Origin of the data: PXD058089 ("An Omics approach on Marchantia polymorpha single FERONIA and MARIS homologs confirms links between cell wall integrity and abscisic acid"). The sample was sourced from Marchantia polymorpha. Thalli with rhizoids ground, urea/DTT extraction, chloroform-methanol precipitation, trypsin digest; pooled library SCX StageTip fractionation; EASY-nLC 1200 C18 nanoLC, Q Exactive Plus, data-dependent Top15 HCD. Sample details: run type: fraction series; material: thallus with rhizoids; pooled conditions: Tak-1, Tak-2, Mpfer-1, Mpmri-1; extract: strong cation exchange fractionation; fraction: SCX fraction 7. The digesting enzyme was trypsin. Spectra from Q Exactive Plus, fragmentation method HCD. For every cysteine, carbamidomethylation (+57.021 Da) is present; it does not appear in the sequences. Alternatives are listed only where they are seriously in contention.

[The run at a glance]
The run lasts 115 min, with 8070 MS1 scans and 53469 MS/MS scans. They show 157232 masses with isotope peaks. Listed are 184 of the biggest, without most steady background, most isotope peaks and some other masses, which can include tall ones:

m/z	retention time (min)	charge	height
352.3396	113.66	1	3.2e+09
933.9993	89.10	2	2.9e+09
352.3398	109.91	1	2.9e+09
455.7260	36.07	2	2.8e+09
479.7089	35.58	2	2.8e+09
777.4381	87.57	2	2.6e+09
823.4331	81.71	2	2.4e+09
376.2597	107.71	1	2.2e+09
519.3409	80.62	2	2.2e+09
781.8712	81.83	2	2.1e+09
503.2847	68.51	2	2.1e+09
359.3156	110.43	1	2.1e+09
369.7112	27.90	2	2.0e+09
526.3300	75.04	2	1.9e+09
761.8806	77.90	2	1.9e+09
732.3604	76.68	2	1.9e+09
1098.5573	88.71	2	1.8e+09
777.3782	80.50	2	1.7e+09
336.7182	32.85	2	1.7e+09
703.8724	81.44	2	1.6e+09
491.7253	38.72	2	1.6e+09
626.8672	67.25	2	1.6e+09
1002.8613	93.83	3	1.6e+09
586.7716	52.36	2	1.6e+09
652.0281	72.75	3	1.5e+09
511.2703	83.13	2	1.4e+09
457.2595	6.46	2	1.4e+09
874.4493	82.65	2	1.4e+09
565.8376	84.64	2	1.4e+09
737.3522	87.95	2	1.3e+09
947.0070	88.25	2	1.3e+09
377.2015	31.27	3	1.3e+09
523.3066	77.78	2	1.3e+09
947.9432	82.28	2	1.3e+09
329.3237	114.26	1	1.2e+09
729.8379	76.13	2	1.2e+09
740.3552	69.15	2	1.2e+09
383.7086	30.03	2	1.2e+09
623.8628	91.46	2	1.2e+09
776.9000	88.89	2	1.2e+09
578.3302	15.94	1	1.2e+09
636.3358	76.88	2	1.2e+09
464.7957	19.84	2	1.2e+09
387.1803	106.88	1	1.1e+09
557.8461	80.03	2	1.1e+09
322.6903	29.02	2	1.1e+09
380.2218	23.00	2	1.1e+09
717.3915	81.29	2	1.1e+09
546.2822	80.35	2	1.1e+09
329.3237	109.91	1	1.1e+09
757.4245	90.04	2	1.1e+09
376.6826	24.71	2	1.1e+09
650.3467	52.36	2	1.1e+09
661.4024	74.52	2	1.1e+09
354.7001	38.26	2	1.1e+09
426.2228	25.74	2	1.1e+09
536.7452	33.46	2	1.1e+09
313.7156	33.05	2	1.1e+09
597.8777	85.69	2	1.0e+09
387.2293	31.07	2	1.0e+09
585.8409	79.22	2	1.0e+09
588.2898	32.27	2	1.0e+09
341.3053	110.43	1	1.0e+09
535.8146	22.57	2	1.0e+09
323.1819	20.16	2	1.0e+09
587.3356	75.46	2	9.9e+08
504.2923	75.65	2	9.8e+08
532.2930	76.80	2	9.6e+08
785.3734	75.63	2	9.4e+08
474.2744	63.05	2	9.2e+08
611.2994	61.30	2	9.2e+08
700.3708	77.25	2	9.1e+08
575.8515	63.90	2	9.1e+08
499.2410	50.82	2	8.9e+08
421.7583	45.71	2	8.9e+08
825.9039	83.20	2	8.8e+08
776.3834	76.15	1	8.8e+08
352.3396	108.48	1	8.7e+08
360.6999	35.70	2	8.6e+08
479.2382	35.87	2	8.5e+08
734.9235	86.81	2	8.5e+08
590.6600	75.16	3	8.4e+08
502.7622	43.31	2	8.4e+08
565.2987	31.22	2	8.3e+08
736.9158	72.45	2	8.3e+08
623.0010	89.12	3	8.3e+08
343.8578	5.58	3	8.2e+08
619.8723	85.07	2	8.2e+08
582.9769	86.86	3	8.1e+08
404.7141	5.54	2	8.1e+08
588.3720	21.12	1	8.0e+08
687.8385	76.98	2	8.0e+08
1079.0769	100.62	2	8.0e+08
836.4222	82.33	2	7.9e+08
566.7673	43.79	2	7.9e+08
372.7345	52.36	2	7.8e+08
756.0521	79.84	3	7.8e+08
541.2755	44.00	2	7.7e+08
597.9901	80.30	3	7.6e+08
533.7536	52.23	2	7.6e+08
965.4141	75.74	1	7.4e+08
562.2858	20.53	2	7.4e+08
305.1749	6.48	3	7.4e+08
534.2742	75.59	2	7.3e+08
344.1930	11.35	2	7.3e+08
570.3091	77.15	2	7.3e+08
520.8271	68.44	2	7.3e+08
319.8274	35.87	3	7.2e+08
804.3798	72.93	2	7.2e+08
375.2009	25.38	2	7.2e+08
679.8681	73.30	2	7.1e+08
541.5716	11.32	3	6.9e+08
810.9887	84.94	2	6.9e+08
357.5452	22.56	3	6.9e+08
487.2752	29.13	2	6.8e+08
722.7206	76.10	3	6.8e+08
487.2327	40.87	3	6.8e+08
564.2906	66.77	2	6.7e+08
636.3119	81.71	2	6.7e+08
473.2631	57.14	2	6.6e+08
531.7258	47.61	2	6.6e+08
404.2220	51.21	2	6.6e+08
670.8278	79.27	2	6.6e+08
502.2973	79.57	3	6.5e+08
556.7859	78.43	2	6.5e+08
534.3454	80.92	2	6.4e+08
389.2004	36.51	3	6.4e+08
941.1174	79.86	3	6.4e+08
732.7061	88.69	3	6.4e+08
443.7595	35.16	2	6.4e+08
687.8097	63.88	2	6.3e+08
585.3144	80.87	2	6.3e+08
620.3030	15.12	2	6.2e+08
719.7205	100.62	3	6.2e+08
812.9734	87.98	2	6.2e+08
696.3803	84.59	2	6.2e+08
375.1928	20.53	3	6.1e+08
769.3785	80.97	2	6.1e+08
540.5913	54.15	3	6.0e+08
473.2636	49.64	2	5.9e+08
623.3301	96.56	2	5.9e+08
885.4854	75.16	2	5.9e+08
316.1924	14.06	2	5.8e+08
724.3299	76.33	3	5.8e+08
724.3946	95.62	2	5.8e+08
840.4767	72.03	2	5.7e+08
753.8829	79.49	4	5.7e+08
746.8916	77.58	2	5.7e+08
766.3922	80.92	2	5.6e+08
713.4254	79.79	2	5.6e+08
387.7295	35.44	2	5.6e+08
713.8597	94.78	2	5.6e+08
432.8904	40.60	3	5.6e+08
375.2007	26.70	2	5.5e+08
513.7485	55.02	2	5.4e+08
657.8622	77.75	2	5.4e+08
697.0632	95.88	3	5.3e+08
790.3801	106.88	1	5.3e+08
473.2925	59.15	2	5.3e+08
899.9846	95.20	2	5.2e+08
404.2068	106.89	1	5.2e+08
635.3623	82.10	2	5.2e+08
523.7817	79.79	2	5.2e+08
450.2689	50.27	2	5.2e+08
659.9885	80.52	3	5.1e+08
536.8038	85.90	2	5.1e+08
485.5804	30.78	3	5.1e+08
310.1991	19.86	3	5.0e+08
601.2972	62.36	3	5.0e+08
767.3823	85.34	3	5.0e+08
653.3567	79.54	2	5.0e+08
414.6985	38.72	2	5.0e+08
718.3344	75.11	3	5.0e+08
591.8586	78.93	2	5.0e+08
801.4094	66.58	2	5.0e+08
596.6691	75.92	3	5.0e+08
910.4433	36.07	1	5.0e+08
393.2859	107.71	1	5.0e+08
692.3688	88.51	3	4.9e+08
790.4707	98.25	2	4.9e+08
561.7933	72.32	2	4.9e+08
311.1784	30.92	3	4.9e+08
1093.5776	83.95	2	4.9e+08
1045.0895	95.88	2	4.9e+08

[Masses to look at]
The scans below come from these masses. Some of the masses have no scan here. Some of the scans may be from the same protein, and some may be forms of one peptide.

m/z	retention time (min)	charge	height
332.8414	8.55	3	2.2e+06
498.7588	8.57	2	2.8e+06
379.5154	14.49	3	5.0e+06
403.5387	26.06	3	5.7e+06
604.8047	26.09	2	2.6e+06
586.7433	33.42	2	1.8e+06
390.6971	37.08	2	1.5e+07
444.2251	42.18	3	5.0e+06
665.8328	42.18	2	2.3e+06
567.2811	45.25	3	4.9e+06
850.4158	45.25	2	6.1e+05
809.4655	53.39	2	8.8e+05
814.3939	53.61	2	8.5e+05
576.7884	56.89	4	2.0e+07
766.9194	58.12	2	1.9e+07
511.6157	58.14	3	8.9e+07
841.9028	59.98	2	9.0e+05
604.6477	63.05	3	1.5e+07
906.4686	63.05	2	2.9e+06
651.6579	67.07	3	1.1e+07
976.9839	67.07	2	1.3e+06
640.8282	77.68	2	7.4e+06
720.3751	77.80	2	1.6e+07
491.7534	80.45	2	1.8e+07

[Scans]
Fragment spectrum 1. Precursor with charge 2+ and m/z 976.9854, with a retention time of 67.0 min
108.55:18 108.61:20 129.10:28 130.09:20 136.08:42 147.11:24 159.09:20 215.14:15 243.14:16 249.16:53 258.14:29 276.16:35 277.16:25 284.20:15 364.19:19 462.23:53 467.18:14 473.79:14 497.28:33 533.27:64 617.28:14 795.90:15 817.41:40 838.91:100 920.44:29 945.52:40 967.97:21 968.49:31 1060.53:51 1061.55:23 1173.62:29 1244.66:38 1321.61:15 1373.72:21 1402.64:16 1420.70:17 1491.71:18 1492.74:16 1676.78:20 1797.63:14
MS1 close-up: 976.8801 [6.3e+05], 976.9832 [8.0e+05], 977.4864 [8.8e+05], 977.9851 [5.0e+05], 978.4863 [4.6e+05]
Candidate: LYSTDEALDKGQVAWEK
P(correct): 0.99
Marked peaks: 129.10 = y1-H2O, 130.09 = y1-NH3, 136.08 = immonium Y, 147.11 = y1, 159.09 = immonium W, 249.16 = a2, 258.14 = y2-H2O, 276.16 = y2, 277.16 = b2, 364.19 = b3, 462.23 = y3, 467.18 = internal YSTD, 533.27 = y4, 817.41 = y7, 838.91 = y15 2+, 920.44 = y16 2+, 945.52 = y8, 967.97 = p-H2O 2+, 1060.53 = y9, 1173.62 = y10, 1244.66 = y11, 1321.61 = b12, 1373.72 = y12, 1420.70 = b13, 1491.71 = b14

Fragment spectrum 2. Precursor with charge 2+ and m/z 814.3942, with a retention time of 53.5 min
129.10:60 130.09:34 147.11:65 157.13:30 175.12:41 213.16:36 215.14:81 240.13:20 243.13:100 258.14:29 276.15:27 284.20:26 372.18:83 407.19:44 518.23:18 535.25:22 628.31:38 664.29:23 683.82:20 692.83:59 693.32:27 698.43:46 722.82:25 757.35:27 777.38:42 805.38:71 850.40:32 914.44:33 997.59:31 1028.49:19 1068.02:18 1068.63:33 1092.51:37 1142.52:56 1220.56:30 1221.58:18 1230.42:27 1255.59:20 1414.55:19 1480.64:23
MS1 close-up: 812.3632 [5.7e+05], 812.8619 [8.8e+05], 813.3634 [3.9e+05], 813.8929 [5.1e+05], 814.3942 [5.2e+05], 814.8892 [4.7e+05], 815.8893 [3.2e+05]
Candidate: LEELNNHLEQMEK at M+1
P(correct): 0.99
Marked peaks: 129.10 = y1-H2O, 130.09 = y1-NH3, 147.11 = y1, 215.14 = a2, 243.13 = b2, 258.14 = y2-H2O, 276.15 = y2, 372.18 = b3, 407.19 = y3, 518.23 = y4-NH3, 535.25 = y4, 628.31 = y10 2+, 664.29 = y5, 683.82 = y11-H2O 2+, 692.83 = y11 2+, 757.35 = y12 2+, 777.38 = y6, 805.38 = p-NH3 2+, 850.40 = b7, 914.44 = y7, 1028.49 = y8, 1092.51 = b9, 1142.52 = y9, 1255.59 = y10

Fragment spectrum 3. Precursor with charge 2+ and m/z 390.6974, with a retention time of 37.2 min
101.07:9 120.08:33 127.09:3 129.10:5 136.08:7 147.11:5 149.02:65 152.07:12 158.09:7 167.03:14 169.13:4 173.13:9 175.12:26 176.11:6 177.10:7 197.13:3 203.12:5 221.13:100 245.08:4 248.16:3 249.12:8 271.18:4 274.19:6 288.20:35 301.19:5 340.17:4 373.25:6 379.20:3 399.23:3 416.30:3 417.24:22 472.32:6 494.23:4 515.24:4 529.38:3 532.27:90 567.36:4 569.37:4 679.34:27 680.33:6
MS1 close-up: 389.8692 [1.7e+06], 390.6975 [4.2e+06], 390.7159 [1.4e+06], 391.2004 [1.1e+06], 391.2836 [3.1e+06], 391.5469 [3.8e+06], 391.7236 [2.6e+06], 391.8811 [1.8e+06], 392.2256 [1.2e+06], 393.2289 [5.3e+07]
Candidate: no confident match

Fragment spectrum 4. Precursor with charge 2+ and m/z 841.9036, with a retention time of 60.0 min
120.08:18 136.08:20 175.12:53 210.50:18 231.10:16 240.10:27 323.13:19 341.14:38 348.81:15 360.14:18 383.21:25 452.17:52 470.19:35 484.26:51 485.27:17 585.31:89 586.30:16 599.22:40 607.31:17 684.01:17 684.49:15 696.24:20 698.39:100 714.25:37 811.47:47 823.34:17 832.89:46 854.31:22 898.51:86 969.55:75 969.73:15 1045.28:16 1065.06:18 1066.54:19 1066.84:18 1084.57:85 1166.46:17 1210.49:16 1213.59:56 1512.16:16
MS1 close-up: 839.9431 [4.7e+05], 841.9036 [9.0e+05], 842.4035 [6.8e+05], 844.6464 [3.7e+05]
Candidate: (pyro)-QQTEEDASILTTHAR
P(correct): 0.99
Marked peaks: 175.12 = y1, 231.10 = internal TE, 240.10 = b2, 323.13 = b3-H2O, 341.14 = b3, 360.14 = internal TEE, 383.21 = y3, 452.17 = b4-H2O, 470.19 = b4, 484.26 = y4, 485.27 = y9 2+, 585.31 = y5, 599.22 = b5, 607.31 = y11 2+, 696.24 = b6-H2O, 698.39 = y6, 714.25 = b6, 811.47 = y7, 832.89 = p-H2O 2+, 854.31 = b8-H2O, 898.51 = y8, 969.55 = y9, 1084.57 = y10, 1213.59 = y11

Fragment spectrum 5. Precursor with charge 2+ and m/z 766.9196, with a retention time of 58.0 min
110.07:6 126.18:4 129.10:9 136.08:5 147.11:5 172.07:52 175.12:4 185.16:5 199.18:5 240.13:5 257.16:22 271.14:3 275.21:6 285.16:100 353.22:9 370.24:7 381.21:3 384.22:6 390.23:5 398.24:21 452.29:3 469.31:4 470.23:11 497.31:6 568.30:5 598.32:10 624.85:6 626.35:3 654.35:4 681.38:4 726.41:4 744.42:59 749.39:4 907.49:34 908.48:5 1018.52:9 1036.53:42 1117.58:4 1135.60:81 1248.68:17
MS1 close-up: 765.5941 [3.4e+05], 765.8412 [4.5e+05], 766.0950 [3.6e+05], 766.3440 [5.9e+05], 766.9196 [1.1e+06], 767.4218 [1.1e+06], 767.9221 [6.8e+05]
Candidate: GNLIVEYPGTVDKK
P(correct): 0.99
Marked peaks: 129.10 = y1-H2O, 136.08 = immonium Y, 147.11 = y1, 172.07 = b2, 257.16 = a3, 275.21 = y2, 285.16 = b3, 370.24 = a4, 381.21 = b4-NH3, 390.23 = y3, 398.24 = b4, 469.31 = a5, 470.23 = internal PGTVD, 497.31 = b5, 568.30 = y10 2+, 598.32 = internal PGTVDK, 624.85 = y11 2+, 626.35 = b6, 681.38 = y12 2+, 726.41 = y7-H2O, 744.42 = y7, 907.49 = y8, 1018.52 = y9-H2O, 1036.53 = y9, 1117.58 = y10-H2O, 1135.60 = y10, 1248.68 = y11

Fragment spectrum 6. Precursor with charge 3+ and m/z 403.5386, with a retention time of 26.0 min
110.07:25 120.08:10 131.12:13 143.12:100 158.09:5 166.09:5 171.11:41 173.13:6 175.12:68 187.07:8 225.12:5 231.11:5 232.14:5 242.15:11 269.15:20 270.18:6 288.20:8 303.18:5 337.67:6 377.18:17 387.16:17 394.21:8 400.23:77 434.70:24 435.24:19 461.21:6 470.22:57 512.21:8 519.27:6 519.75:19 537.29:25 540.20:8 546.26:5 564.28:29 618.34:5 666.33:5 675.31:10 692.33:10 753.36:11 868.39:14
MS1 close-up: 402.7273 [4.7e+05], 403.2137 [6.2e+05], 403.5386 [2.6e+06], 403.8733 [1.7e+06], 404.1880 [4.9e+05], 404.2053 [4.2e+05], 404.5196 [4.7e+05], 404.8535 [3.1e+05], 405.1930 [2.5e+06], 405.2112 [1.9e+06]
Candidate: GLVADSEHPAGR
P(correct): 0.99
Marked peaks: 110.07 = immonium H, 143.12 = a2, 158.09 = y1-NH3, 171.11 = b2, 175.12 = y1, 187.07 = internal AD, 232.14 = y2, 269.15 = y5 2+, 270.18 = b3, 303.18 = y3, 377.18 = y7 2+, 400.23 = y4, 434.70 = y8 2+, 461.21 = y9-H2O 2+, 470.22 = y9 2+, 519.75 = y10 2+, 537.29 = y5, 666.33 = y6, 753.36 = y7, 868.39 = y8

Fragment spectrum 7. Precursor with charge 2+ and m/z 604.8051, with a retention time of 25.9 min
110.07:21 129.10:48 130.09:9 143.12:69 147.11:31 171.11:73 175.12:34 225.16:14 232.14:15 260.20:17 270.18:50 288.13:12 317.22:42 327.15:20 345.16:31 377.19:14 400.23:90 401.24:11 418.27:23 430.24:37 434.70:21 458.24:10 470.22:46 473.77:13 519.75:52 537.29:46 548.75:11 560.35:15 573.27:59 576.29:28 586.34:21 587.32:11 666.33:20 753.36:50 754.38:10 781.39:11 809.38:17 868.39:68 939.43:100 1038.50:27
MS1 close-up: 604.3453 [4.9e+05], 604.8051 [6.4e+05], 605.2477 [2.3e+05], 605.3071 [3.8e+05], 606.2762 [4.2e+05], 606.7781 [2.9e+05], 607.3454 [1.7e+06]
Same neutral mass as scan 6, in a different charge state and at about the same time. Recurring here: that scan's y5, y6, y7, y7 2+, y8, y8 2+, y9 2+ and y10 2+.
Candidate: GLVADSEHPAGR
P(correct): 0.99
Marked peaks: 110.07 = immonium H, 143.12 = a2, 171.11 = b2, 175.12 = y1, 232.14 = y2, 270.18 = b3, 377.19 = y7 2+, 400.23 = y4, 434.70 = y8 2+, 470.22 = y9 2+, 519.75 = y10 2+, 537.29 = y5, 576.29 = y11 2+, 666.33 = y6, 753.36 = y7, 781.39 = a8, 809.38 = b8, 868.39 = y8, 939.43 = y9, 1038.50 = y10

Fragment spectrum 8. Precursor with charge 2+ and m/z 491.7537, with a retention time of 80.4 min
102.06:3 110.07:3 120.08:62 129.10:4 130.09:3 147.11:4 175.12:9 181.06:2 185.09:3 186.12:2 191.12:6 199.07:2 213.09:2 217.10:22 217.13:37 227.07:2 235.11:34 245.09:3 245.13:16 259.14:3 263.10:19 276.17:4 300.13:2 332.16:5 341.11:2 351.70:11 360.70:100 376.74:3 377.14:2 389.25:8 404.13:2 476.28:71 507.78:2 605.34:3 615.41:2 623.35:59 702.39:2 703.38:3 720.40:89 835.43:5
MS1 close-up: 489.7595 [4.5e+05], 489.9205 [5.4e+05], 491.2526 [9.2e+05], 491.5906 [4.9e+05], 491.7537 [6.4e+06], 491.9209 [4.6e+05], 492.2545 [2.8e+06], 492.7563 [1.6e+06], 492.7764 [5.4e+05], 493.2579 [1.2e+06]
Candidate: FDPFSLTR
P(correct): 0.99
Marked peaks: 120.08 = immonium F, 175.12 = y1, 185.09 = internal DP-CO, 213.09 = internal DP, 217.13 = internal PF-CO, 235.11 = a2, 245.09 = b2-H2O, 245.13 = internal PF, 259.14 = y2-NH3, 263.10 = b2, 276.17 = y2, 332.16 = a3, 351.70 = y6-H2O 2+, 360.70 = y6 2+, 389.25 = y3, 476.28 = y4, 605.34 = y5-H2O, 623.35 = y5, 702.39 = y6-H2O, 703.38 = y6-NH3, 720.40 = y6, 835.43 = y7

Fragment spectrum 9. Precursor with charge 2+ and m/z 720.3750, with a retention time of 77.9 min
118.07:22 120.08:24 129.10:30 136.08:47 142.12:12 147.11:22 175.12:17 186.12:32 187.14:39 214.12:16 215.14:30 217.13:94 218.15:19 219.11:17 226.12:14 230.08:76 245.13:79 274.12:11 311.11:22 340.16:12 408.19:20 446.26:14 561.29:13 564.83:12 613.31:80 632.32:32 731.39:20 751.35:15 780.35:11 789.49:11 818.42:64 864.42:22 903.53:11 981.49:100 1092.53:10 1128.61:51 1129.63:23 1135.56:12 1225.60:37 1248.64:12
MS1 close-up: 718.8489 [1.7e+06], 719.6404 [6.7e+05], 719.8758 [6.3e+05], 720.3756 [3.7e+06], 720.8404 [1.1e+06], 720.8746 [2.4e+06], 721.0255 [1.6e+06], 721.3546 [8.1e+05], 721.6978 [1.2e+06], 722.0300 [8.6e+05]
Candidate: ITPFYSVADVEAK
P(correct): 0.99
Marked peaks: 120.08 = immonium F, 129.10 = y1-H2O, 136.08 = immonium Y, 147.11 = y1, 187.14 = a2, 215.14 = b2, 217.13 = internal PF-CO, 218.15 = y2, 245.13 = internal PF, 408.19 = internal PFY, 446.26 = y4, 561.29 = y5, 613.31 = y11 2+, 632.32 = y6, 731.39 = y7, 818.42 = y8, 981.49 = y9, 1225.60 = y11

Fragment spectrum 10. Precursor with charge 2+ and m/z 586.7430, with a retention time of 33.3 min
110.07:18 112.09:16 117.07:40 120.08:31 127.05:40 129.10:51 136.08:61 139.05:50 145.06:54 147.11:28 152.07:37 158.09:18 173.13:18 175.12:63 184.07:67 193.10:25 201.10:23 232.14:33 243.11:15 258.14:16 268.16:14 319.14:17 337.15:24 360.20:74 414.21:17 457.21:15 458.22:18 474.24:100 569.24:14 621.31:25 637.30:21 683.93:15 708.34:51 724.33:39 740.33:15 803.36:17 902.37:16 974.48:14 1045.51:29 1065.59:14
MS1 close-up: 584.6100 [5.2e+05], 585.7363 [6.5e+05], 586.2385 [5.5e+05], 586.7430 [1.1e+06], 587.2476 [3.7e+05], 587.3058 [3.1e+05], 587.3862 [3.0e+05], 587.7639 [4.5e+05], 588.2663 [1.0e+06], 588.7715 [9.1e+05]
Candidate: none found

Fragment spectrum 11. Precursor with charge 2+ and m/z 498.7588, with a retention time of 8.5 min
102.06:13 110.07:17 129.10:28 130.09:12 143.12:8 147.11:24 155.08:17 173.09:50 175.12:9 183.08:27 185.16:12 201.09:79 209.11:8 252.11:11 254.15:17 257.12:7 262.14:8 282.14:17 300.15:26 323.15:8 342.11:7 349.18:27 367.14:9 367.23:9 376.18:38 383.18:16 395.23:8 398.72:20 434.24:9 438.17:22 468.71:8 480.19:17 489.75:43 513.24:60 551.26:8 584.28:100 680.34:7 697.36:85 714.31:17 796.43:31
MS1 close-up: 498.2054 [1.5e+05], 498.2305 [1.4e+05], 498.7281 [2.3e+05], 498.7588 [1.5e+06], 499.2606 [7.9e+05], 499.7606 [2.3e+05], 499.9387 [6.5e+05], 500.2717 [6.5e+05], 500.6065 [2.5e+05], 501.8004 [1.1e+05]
Candidate: EAVLAHNDK
P(correct): 0.99
Marked peaks: 102.06 = a1, 110.07 = immonium H, 129.10 = y1-H2O, 130.09 = y1-NH3, 147.11 = y1, 173.09 = a2, 183.08 = b2-H2O, 201.09 = b2, 252.11 = internal HN, 257.12 = y4 2+, 262.14 = y2, 282.14 = b3-H2O, 300.15 = b3, 323.15 = internal AHN, 349.18 = y6 2+, 367.14 = internal HND, 376.18 = y3, 395.23 = b4-H2O, 398.72 = y7 2+, 434.24 = y8 2+, 438.17 = internal AHND, 489.75 = p-H2O 2+, 513.24 = y4, 584.28 = y5, 680.34 = y6-NH3, 697.36 = y6, 796.43 = y7

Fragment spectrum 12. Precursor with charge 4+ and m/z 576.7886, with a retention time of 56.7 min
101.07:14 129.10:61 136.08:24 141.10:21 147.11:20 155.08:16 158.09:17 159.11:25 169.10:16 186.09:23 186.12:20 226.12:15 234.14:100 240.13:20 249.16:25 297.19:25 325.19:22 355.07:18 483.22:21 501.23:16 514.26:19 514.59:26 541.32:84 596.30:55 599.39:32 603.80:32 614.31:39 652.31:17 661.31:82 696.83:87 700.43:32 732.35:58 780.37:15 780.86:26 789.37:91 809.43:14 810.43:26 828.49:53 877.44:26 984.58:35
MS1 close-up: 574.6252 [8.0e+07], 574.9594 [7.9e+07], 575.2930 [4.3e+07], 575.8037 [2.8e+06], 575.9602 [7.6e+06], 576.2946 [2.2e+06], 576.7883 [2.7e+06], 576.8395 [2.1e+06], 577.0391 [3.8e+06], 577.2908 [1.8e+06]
Candidate: no confident match
Part of the spectrum fits: APGVQTPLITR, 2+, precursor 576.84. Ions: 169.10 = b2, 226.12 = b3, 325.19 = b4, 599.39 = y5, 700.43 = y6, 828.49 = y7, 984.58 = y9

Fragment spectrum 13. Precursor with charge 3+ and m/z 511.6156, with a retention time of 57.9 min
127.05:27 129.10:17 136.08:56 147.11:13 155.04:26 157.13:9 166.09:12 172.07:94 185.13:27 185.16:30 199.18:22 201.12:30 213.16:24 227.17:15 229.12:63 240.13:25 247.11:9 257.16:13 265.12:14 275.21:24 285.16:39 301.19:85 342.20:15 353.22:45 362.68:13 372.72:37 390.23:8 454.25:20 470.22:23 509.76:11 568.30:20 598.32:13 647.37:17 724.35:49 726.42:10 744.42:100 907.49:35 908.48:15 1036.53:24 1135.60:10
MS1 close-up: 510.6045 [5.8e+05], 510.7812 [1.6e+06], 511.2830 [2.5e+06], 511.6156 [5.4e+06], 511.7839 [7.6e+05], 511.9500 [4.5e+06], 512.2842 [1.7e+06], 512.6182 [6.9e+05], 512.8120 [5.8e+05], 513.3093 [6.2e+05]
Same neutral mass as scan 5, in a different charge state and at about the same time. The peaks in common include that scan's y1, y2, y3, y7, y8, y9, y10 and y10 2+.
Candidate: GNLIVEYPGTVDKK
P(correct): 0.99
Marked peaks: 129.10 = y1-H2O, 136.08 = immonium Y, 147.11 = y1, 155.04 = b2-NH3, 172.07 = b2, 185.16 = internal IV-CO, 199.18 = internal LI-CO, 201.12 = internal TV, 213.16 = internal IV, 227.17 = internal LI, 229.12 = internal VE, 257.16 = a3, 275.21 = y2, 285.16 = b3, 342.20 = internal IVE, 372.72 = y7 2+, 390.23 = y3, 454.25 = y8 2+, 470.22 = internal PGTVD, 509.76 = y9-H2O 2+, 568.30 = y10 2+, 598.32 = internal PGTVDK, 647.37 = y6, 726.42 = y7-H2O, 744.42 = y7, 907.49 = y8, 1036.53 = y9, 1135.60 = y10

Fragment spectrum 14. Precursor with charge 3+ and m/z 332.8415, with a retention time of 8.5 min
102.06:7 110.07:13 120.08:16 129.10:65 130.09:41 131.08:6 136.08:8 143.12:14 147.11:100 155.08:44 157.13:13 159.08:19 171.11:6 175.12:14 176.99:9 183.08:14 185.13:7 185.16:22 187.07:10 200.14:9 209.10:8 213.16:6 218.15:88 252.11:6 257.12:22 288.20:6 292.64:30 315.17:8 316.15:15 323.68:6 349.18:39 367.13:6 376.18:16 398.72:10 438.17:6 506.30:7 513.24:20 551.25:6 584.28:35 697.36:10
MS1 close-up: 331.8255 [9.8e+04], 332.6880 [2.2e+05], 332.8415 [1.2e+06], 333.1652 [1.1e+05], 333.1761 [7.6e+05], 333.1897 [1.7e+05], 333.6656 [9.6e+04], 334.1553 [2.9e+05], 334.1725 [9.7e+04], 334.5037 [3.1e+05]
Same neutral mass as scan 11, at another charge and at about the same time. Shared peaks include that scan's y1, y3, y4, y4 2+, y5, y6, y6 2+ and y7 2+.
Candidate: EAVLAHNDK
P(correct): 0.99
Marked peaks: 102.06 = a1, 110.07 = immonium H, 129.10 = y1-H2O, 130.09 = y1-NH3, 143.12 = internal AV-CO, 147.11 = y1, 157.13 = internal LA-CO, 171.11 = internal AV, 183.08 = b2-H2O, 185.13 = internal LA, 185.16 = internal VL-CO, 209.10 = internal AH, 213.16 = internal VL, 252.11 = internal HN, 257.12 = y4 2+, 292.64 = y5 2+, 349.18 = y6 2+, 367.13 = internal HND, 376.18 = y3, 398.72 = y7 2+, 438.17 = internal AHND, 513.24 = y4, 584.28 = y5, 697.36 = y6

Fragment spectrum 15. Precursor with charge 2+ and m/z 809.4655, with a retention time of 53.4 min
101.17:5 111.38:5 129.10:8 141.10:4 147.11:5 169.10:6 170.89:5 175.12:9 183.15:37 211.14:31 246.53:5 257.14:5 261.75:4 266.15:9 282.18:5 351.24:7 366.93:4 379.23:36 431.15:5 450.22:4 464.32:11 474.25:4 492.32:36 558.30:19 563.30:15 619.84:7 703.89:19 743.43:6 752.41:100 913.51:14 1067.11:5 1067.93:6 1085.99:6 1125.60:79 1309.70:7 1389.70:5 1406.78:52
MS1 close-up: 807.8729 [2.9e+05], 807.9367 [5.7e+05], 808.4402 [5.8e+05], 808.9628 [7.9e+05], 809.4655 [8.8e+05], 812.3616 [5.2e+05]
Candidate: no confident match

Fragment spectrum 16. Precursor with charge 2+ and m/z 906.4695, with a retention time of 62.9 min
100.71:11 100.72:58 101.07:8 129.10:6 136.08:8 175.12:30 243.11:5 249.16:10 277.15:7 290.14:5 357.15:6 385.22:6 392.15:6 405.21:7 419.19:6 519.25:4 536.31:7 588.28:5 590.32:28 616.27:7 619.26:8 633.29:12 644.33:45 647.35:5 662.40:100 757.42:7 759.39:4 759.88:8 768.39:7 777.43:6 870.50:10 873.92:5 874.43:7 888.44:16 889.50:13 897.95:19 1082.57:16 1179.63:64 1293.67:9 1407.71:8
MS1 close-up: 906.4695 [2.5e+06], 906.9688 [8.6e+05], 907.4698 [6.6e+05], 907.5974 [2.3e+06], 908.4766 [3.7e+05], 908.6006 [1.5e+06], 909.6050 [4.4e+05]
Candidate: YLQNNPPDLIPKEDR
P(correct): 0.99
Marked peaks: 101.07 = immonium Q, 136.08 = immonium Y, 175.12 = y1, 243.11 = internal QN, 249.16 = a2, 277.15 = b2, 290.14 = y2, 357.15 = internal QNN, 405.21 = b3, 419.19 = y3, 519.25 = b4, 536.31 = internal PPDLI, 590.32 = y10 2+, 616.27 = b5-NH3, 633.29 = b5, 644.33 = y5, 757.42 = y6, 759.39 = y13-H2O 2+, 759.88 = y13-NH3 2+, 768.39 = y13 2+, 870.50 = y7, 897.95 = p-NH3 2+, 1082.57 = y9, 1179.63 = y10, 1293.67 = y11, 1407.71 = y12

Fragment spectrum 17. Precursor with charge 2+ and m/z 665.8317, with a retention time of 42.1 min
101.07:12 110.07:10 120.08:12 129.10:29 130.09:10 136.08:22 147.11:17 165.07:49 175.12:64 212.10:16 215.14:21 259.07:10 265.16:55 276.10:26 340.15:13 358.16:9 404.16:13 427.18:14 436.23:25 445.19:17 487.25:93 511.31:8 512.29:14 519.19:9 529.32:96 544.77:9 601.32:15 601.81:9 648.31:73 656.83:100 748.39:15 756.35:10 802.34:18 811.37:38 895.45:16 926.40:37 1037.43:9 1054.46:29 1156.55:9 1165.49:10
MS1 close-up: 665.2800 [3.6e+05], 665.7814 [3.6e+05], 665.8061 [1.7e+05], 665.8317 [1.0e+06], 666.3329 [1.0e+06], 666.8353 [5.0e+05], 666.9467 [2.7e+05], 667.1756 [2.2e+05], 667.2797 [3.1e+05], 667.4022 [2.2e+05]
Candidate: ELDSLEDPTRR
P(correct): 0.95
Marked peaks: 175.12 = y1, 215.14 = a2, 340.15 = b3-H2O, 358.16 = b3, 427.18 = b4-H2O, 445.19 = b4, 487.25 = y8 2+, 511.31 = y4-H2O, 512.29 = y4-NH3, 529.32 = y4, 544.77 = y9 2+, 601.32 = y10 2+, 656.83 = p-H2O 2+, 756.35 = y6-NH3, 802.34 = b7, 1156.55 = b10
Apparently also in the isolation window: M(ox)QQDYPDNFR, 2+, precursor 665.28. Ions: 276.10 = b2, 404.16 = b3, 436.23 = y3, 519.19 = b4, 648.31 = y5, 811.37 = y6, 926.40 = y7

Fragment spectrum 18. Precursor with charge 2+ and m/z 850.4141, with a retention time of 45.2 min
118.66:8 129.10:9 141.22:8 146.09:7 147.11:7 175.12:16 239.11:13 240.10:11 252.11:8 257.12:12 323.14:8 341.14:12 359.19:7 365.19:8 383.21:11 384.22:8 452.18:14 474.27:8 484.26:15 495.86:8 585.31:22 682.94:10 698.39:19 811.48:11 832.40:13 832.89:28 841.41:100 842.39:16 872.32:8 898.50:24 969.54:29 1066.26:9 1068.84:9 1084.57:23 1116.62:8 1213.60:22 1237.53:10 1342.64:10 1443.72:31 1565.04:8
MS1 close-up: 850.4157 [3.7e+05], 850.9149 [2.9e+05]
Relative to scan 4, this peptide measures about 17.02 Da heavier. Recurring here: scan 4's y4, y5, y6, y7, y8, y9, y10 and y11. Shifted by that mass: that scan's b2 to 257.12.
Candidate: QQTEEDASILTTHAR
P(correct): 0.99
Marked peaks: 175.12 = y1, 239.11 = b2-H2O, 240.10 = b2-NH3, 257.12 = b2, 341.14 = b3-NH3, 383.21 = y3, 484.26 = y4, 585.31 = y5, 698.39 = y6, 811.48 = y7, 841.41 = p-H2O 2+, 872.32 = b8-NH3, 898.50 = y8, 969.54 = y9, 1084.57 = y10, 1213.60 = y11, 1342.64 = y12, 1443.72 = y13

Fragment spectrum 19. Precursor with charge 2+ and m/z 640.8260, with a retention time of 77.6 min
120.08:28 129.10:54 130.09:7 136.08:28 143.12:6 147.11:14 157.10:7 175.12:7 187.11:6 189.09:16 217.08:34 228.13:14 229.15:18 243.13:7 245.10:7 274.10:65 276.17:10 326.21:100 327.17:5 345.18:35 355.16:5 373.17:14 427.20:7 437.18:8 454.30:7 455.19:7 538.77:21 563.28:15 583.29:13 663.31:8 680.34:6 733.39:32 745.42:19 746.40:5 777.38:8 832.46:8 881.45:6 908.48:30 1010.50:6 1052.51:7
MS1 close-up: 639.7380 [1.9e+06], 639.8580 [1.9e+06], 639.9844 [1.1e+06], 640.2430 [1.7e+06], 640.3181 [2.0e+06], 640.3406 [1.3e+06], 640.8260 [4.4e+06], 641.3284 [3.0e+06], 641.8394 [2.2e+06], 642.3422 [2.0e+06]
Candidate: SEGVYGSFKPPL
P(correct): 0.90
Marked peaks: 120.08 = immonium F, 129.10 = internal GV-CO, 136.08 = immonium Y, 157.10 = internal GV, 189.09 = a2, 217.08 = b2, 229.15 = y2, 274.10 = b3, 276.17 = internal FK, 326.21 = y3, 345.18 = a4, 355.16 = b4-H2O, 373.17 = b4, 454.30 = y4, 455.19 = internal YGSF, 745.42 = y7, 908.48 = y8, 1052.51 = b10

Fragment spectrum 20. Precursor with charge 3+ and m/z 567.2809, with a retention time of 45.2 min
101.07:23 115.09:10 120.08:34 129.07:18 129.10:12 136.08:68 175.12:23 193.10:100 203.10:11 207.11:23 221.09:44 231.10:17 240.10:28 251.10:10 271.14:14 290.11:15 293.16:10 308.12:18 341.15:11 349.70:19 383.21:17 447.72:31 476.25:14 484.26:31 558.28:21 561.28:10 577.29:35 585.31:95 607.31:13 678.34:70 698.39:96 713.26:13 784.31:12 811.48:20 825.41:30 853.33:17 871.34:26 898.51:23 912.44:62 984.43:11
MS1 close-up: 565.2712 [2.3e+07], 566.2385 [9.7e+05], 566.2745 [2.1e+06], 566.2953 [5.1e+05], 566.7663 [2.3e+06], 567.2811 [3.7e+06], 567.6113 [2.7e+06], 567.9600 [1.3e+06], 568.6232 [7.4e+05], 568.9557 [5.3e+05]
Same neutral mass as scan 18, in a different charge state and at about the same time. The peaks in common include scan 18's y1, y3, y4, y5, y6, y7 and y8.
Candidate: QQTEEDASILTTHAR
P(correct): 0.99
Marked peaks: 101.07 = a1, 175.12 = y1, 203.10 = internal TT, 231.10 = internal TE, 240.10 = b2-NH3, 293.16 = y5 2+, 341.15 = b3-NH3, 349.70 = y6 2+, 383.21 = y3, 484.26 = y4, 561.28 = p-H2O 3+, 585.31 = y5, 607.31 = y11 2+, 698.39 = y6, 784.31 = b7-H2O, 811.48 = y7, 871.34 = b8-H2O, 898.51 = y8, 984.43 = b9-H2O

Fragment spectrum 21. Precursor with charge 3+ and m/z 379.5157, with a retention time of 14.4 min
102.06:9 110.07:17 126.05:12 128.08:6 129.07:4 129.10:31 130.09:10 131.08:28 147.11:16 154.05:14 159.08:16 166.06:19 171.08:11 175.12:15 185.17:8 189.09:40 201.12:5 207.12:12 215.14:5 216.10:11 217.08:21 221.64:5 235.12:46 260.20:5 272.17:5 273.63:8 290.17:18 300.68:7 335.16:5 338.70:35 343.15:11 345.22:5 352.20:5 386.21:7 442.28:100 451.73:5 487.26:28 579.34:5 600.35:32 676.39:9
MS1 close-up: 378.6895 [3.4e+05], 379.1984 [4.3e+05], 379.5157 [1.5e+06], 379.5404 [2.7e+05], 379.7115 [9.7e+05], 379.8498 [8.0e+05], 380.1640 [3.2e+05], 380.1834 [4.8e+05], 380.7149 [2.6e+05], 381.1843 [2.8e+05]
Candidate: SEEDPHPAVR
P(correct): 0.99
Marked peaks: 102.06 = immonium E, 110.07 = immonium H, 175.12 = y1, 189.09 = a2, 207.12 = internal PH-CO, 217.08 = b2, 221.64 = y4 2+, 235.12 = internal PH, 290.17 = y5 2+, 338.70 = y6 2+, 345.22 = y3, 442.28 = y4, 451.73 = y8-H2O 2+, 579.34 = y5, 676.39 = y6

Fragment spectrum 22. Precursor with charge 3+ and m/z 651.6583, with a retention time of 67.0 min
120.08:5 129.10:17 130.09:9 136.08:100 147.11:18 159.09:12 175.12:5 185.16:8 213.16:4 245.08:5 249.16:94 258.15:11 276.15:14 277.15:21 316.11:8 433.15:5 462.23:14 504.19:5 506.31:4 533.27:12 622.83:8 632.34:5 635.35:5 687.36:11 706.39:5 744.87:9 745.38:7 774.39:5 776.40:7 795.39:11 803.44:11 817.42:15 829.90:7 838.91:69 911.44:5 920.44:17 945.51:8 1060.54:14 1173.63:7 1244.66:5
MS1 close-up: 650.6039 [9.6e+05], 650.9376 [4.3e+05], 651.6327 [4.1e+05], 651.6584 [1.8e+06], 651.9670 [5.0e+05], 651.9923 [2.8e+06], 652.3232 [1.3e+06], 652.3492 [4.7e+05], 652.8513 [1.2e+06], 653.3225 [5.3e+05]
Same neutral mass as scan 1, at another charge and at about the same time. The peaks in common include scan 1's y4, y7, y8, y9, y10, y11, y15 2+ and y16 2+.
Candidate: LYSTDEALDKGQVAWEK
P(correct): 0.99
Marked peaks: 129.10 = y1-H2O, 130.09 = y1-NH3, 136.08 = immonium Y, 147.11 = y1, 159.09 = immonium W, 245.08 = internal DE, 249.16 = a2, 258.15 = y2-H2O, 276.15 = y2, 277.15 = b2, 316.11 = internal DEA, 433.15 = internal STDE, 462.23 = y3, 533.27 = y4, 622.83 = y11 2+, 632.34 = y5, 687.36 = y12 2+, 744.87 = y13 2+, 795.39 = y14 2+, 817.42 = y7, 829.90 = y15-H2O 2+, 838.91 = y15 2+, 911.44 = y16-H2O 2+, 920.44 = y16 2+, 945.51 = y8, 1060.54 = y9, 1173.63 = y10, 1244.66 = y11
Apparently also in the isolation window: ESDNHVYM(ox)TGPAEIAFR, 3+, precursor 651.63. Ions: 175.12 = y1, 506.31 = y4, 635.35 = y5, 706.39 = y6, 803.44 = y7

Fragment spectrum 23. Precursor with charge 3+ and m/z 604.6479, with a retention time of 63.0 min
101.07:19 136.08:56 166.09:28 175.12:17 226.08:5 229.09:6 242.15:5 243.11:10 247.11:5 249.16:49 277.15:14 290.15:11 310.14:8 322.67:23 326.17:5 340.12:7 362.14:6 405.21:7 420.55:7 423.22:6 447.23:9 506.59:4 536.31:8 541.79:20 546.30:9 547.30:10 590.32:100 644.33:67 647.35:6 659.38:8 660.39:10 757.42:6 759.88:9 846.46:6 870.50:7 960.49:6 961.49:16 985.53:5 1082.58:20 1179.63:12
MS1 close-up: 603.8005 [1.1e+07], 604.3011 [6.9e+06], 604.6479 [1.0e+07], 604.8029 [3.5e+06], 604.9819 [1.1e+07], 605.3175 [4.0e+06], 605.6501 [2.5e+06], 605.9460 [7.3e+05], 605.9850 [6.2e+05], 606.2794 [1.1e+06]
The same neutral mass as scan 16, in a different charge state and at about the same time. Shared peaks include that scan's y1, y2, y5, y6, y7, y9, y10 and y10 2+.
Candidate: YLQNNPPDLIPKEDR
P(correct): 0.99
Marked peaks: 101.07 = immonium Q, 136.08 = immonium Y, 175.12 = y1, 229.09 = internal NN, 242.15 = internal LQ, 243.11 = internal QN, 249.16 = a2, 277.15 = b2, 290.15 = y2, 310.14 = internal PPD, 322.67 = y5 2+, 405.21 = b3, 423.22 = internal PPDL, 536.31 = internal PPDLI, 541.79 = y9 2+, 590.32 = y10 2+, 644.33 = y5, 647.35 = y11 2+, 757.42 = y6, 759.88 = y13-NH3 2+, 870.50 = y7, 985.53 = y8, 1082.58 = y9, 1179.63 = y10
Apparently also in the isolation window: VM(ox)DWLVANSR, 2+, precursor 603.80. Ions: 247.11 = b2, 362.14 = b3, 447.23 = y4, 546.30 = y5, 659.38 = y6, 960.49 = y8

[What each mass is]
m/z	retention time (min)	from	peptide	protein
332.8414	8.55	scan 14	EAVLAHNDK	RAB6-interacting golgin (A0AAF6BTI6)
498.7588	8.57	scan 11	EAVLAHNDK	RAB6-interacting golgin (A0AAF6BTI6)
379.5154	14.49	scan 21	SEEDPHPAVR	Uncharacterized protein (A0A176VY93)
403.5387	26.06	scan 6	GLVADSEHPAGR	Uncharacterized protein (A0A176VY93)
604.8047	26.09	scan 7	GLVADSEHPAGR	Uncharacterized protein (A0A176VY93)
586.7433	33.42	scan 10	unlabelled	-
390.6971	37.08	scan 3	unlabelled	-
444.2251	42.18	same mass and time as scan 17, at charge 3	ELDSLEDPTRR	RAB6-interacting golgin (A0AAF6BTI6)
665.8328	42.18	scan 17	ELDSLEDPTRR	RAB6-interacting golgin (A0AAF6BTI6)
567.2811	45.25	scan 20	QQTEEDASILTTHAR	RAB6-interacting golgin (A0AAF6BTI6)
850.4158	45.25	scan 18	QQTEEDASILTTHAR	RAB6-interacting golgin (A0AAF6BTI6)
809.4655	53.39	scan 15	unlabelled	-
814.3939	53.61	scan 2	LEELNNHLEQMEK at M+1	RAB6-interacting golgin (A0AAF6BTI6)
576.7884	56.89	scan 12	unlabelled	-
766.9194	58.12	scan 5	GNLIVEYPGTVDKK	Acetylornithine deacetylase (A0A176WGG1)
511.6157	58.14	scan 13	GNLIVEYPGTVDKK	Acetylornithine deacetylase (A0A176WGG1)
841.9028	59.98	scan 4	(pyro)-QQTEEDASILTTHAR	RAB6-interacting golgin (A0AAF6BTI6)
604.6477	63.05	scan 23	YLQNNPPDLIPKEDR	Acetylornithine deacetylase (A0A176WGG1)
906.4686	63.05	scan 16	YLQNNPPDLIPKEDR	Acetylornithine deacetylase (A0A176WGG1)
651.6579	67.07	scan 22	LYSTDEALDKGQVAWEK	Uncharacterized protein (A0A176VY93)
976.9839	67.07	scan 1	LYSTDEALDKGQVAWEK	Uncharacterized protein (A0A176VY93)
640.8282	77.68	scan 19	SEGVYGSFKPPL	Uncharacterized protein (A0A176VY93)
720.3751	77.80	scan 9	ITPFYSVADVEAK	Acetylornithine deacetylase (A0A176WGG1)
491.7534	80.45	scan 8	FDPFSLTR	Acetylornithine deacetylase (A0A176WGG1)

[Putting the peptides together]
- Scans 1, 6, 7, 19, 21 and 22: 4 peptides of Uncharacterized protein (AXG93_1420s1150, A0A176VY93). These scans cover residues 223-232, 250-261, 312-328 and 347-358 of its 358 residues.
- Scans 2, 4, 11, 14, 17, 18 and 20: 4 peptides of RAB6-interacting golgin (Mp_6g18680, A0AAF6BTI6). These scans cover residues 65-79, 114-124, 156-164 and 190-202 of its 208 residues.
- Scans 5, 8, 9, 13, 16 and 23: 4 peptides of Acetylornithine deacetylase (AXG93_3017s1080, A0A176WGG1). These scans cover residues 27-41, 73-86, 107-114 and 290-302 of its 433 residues.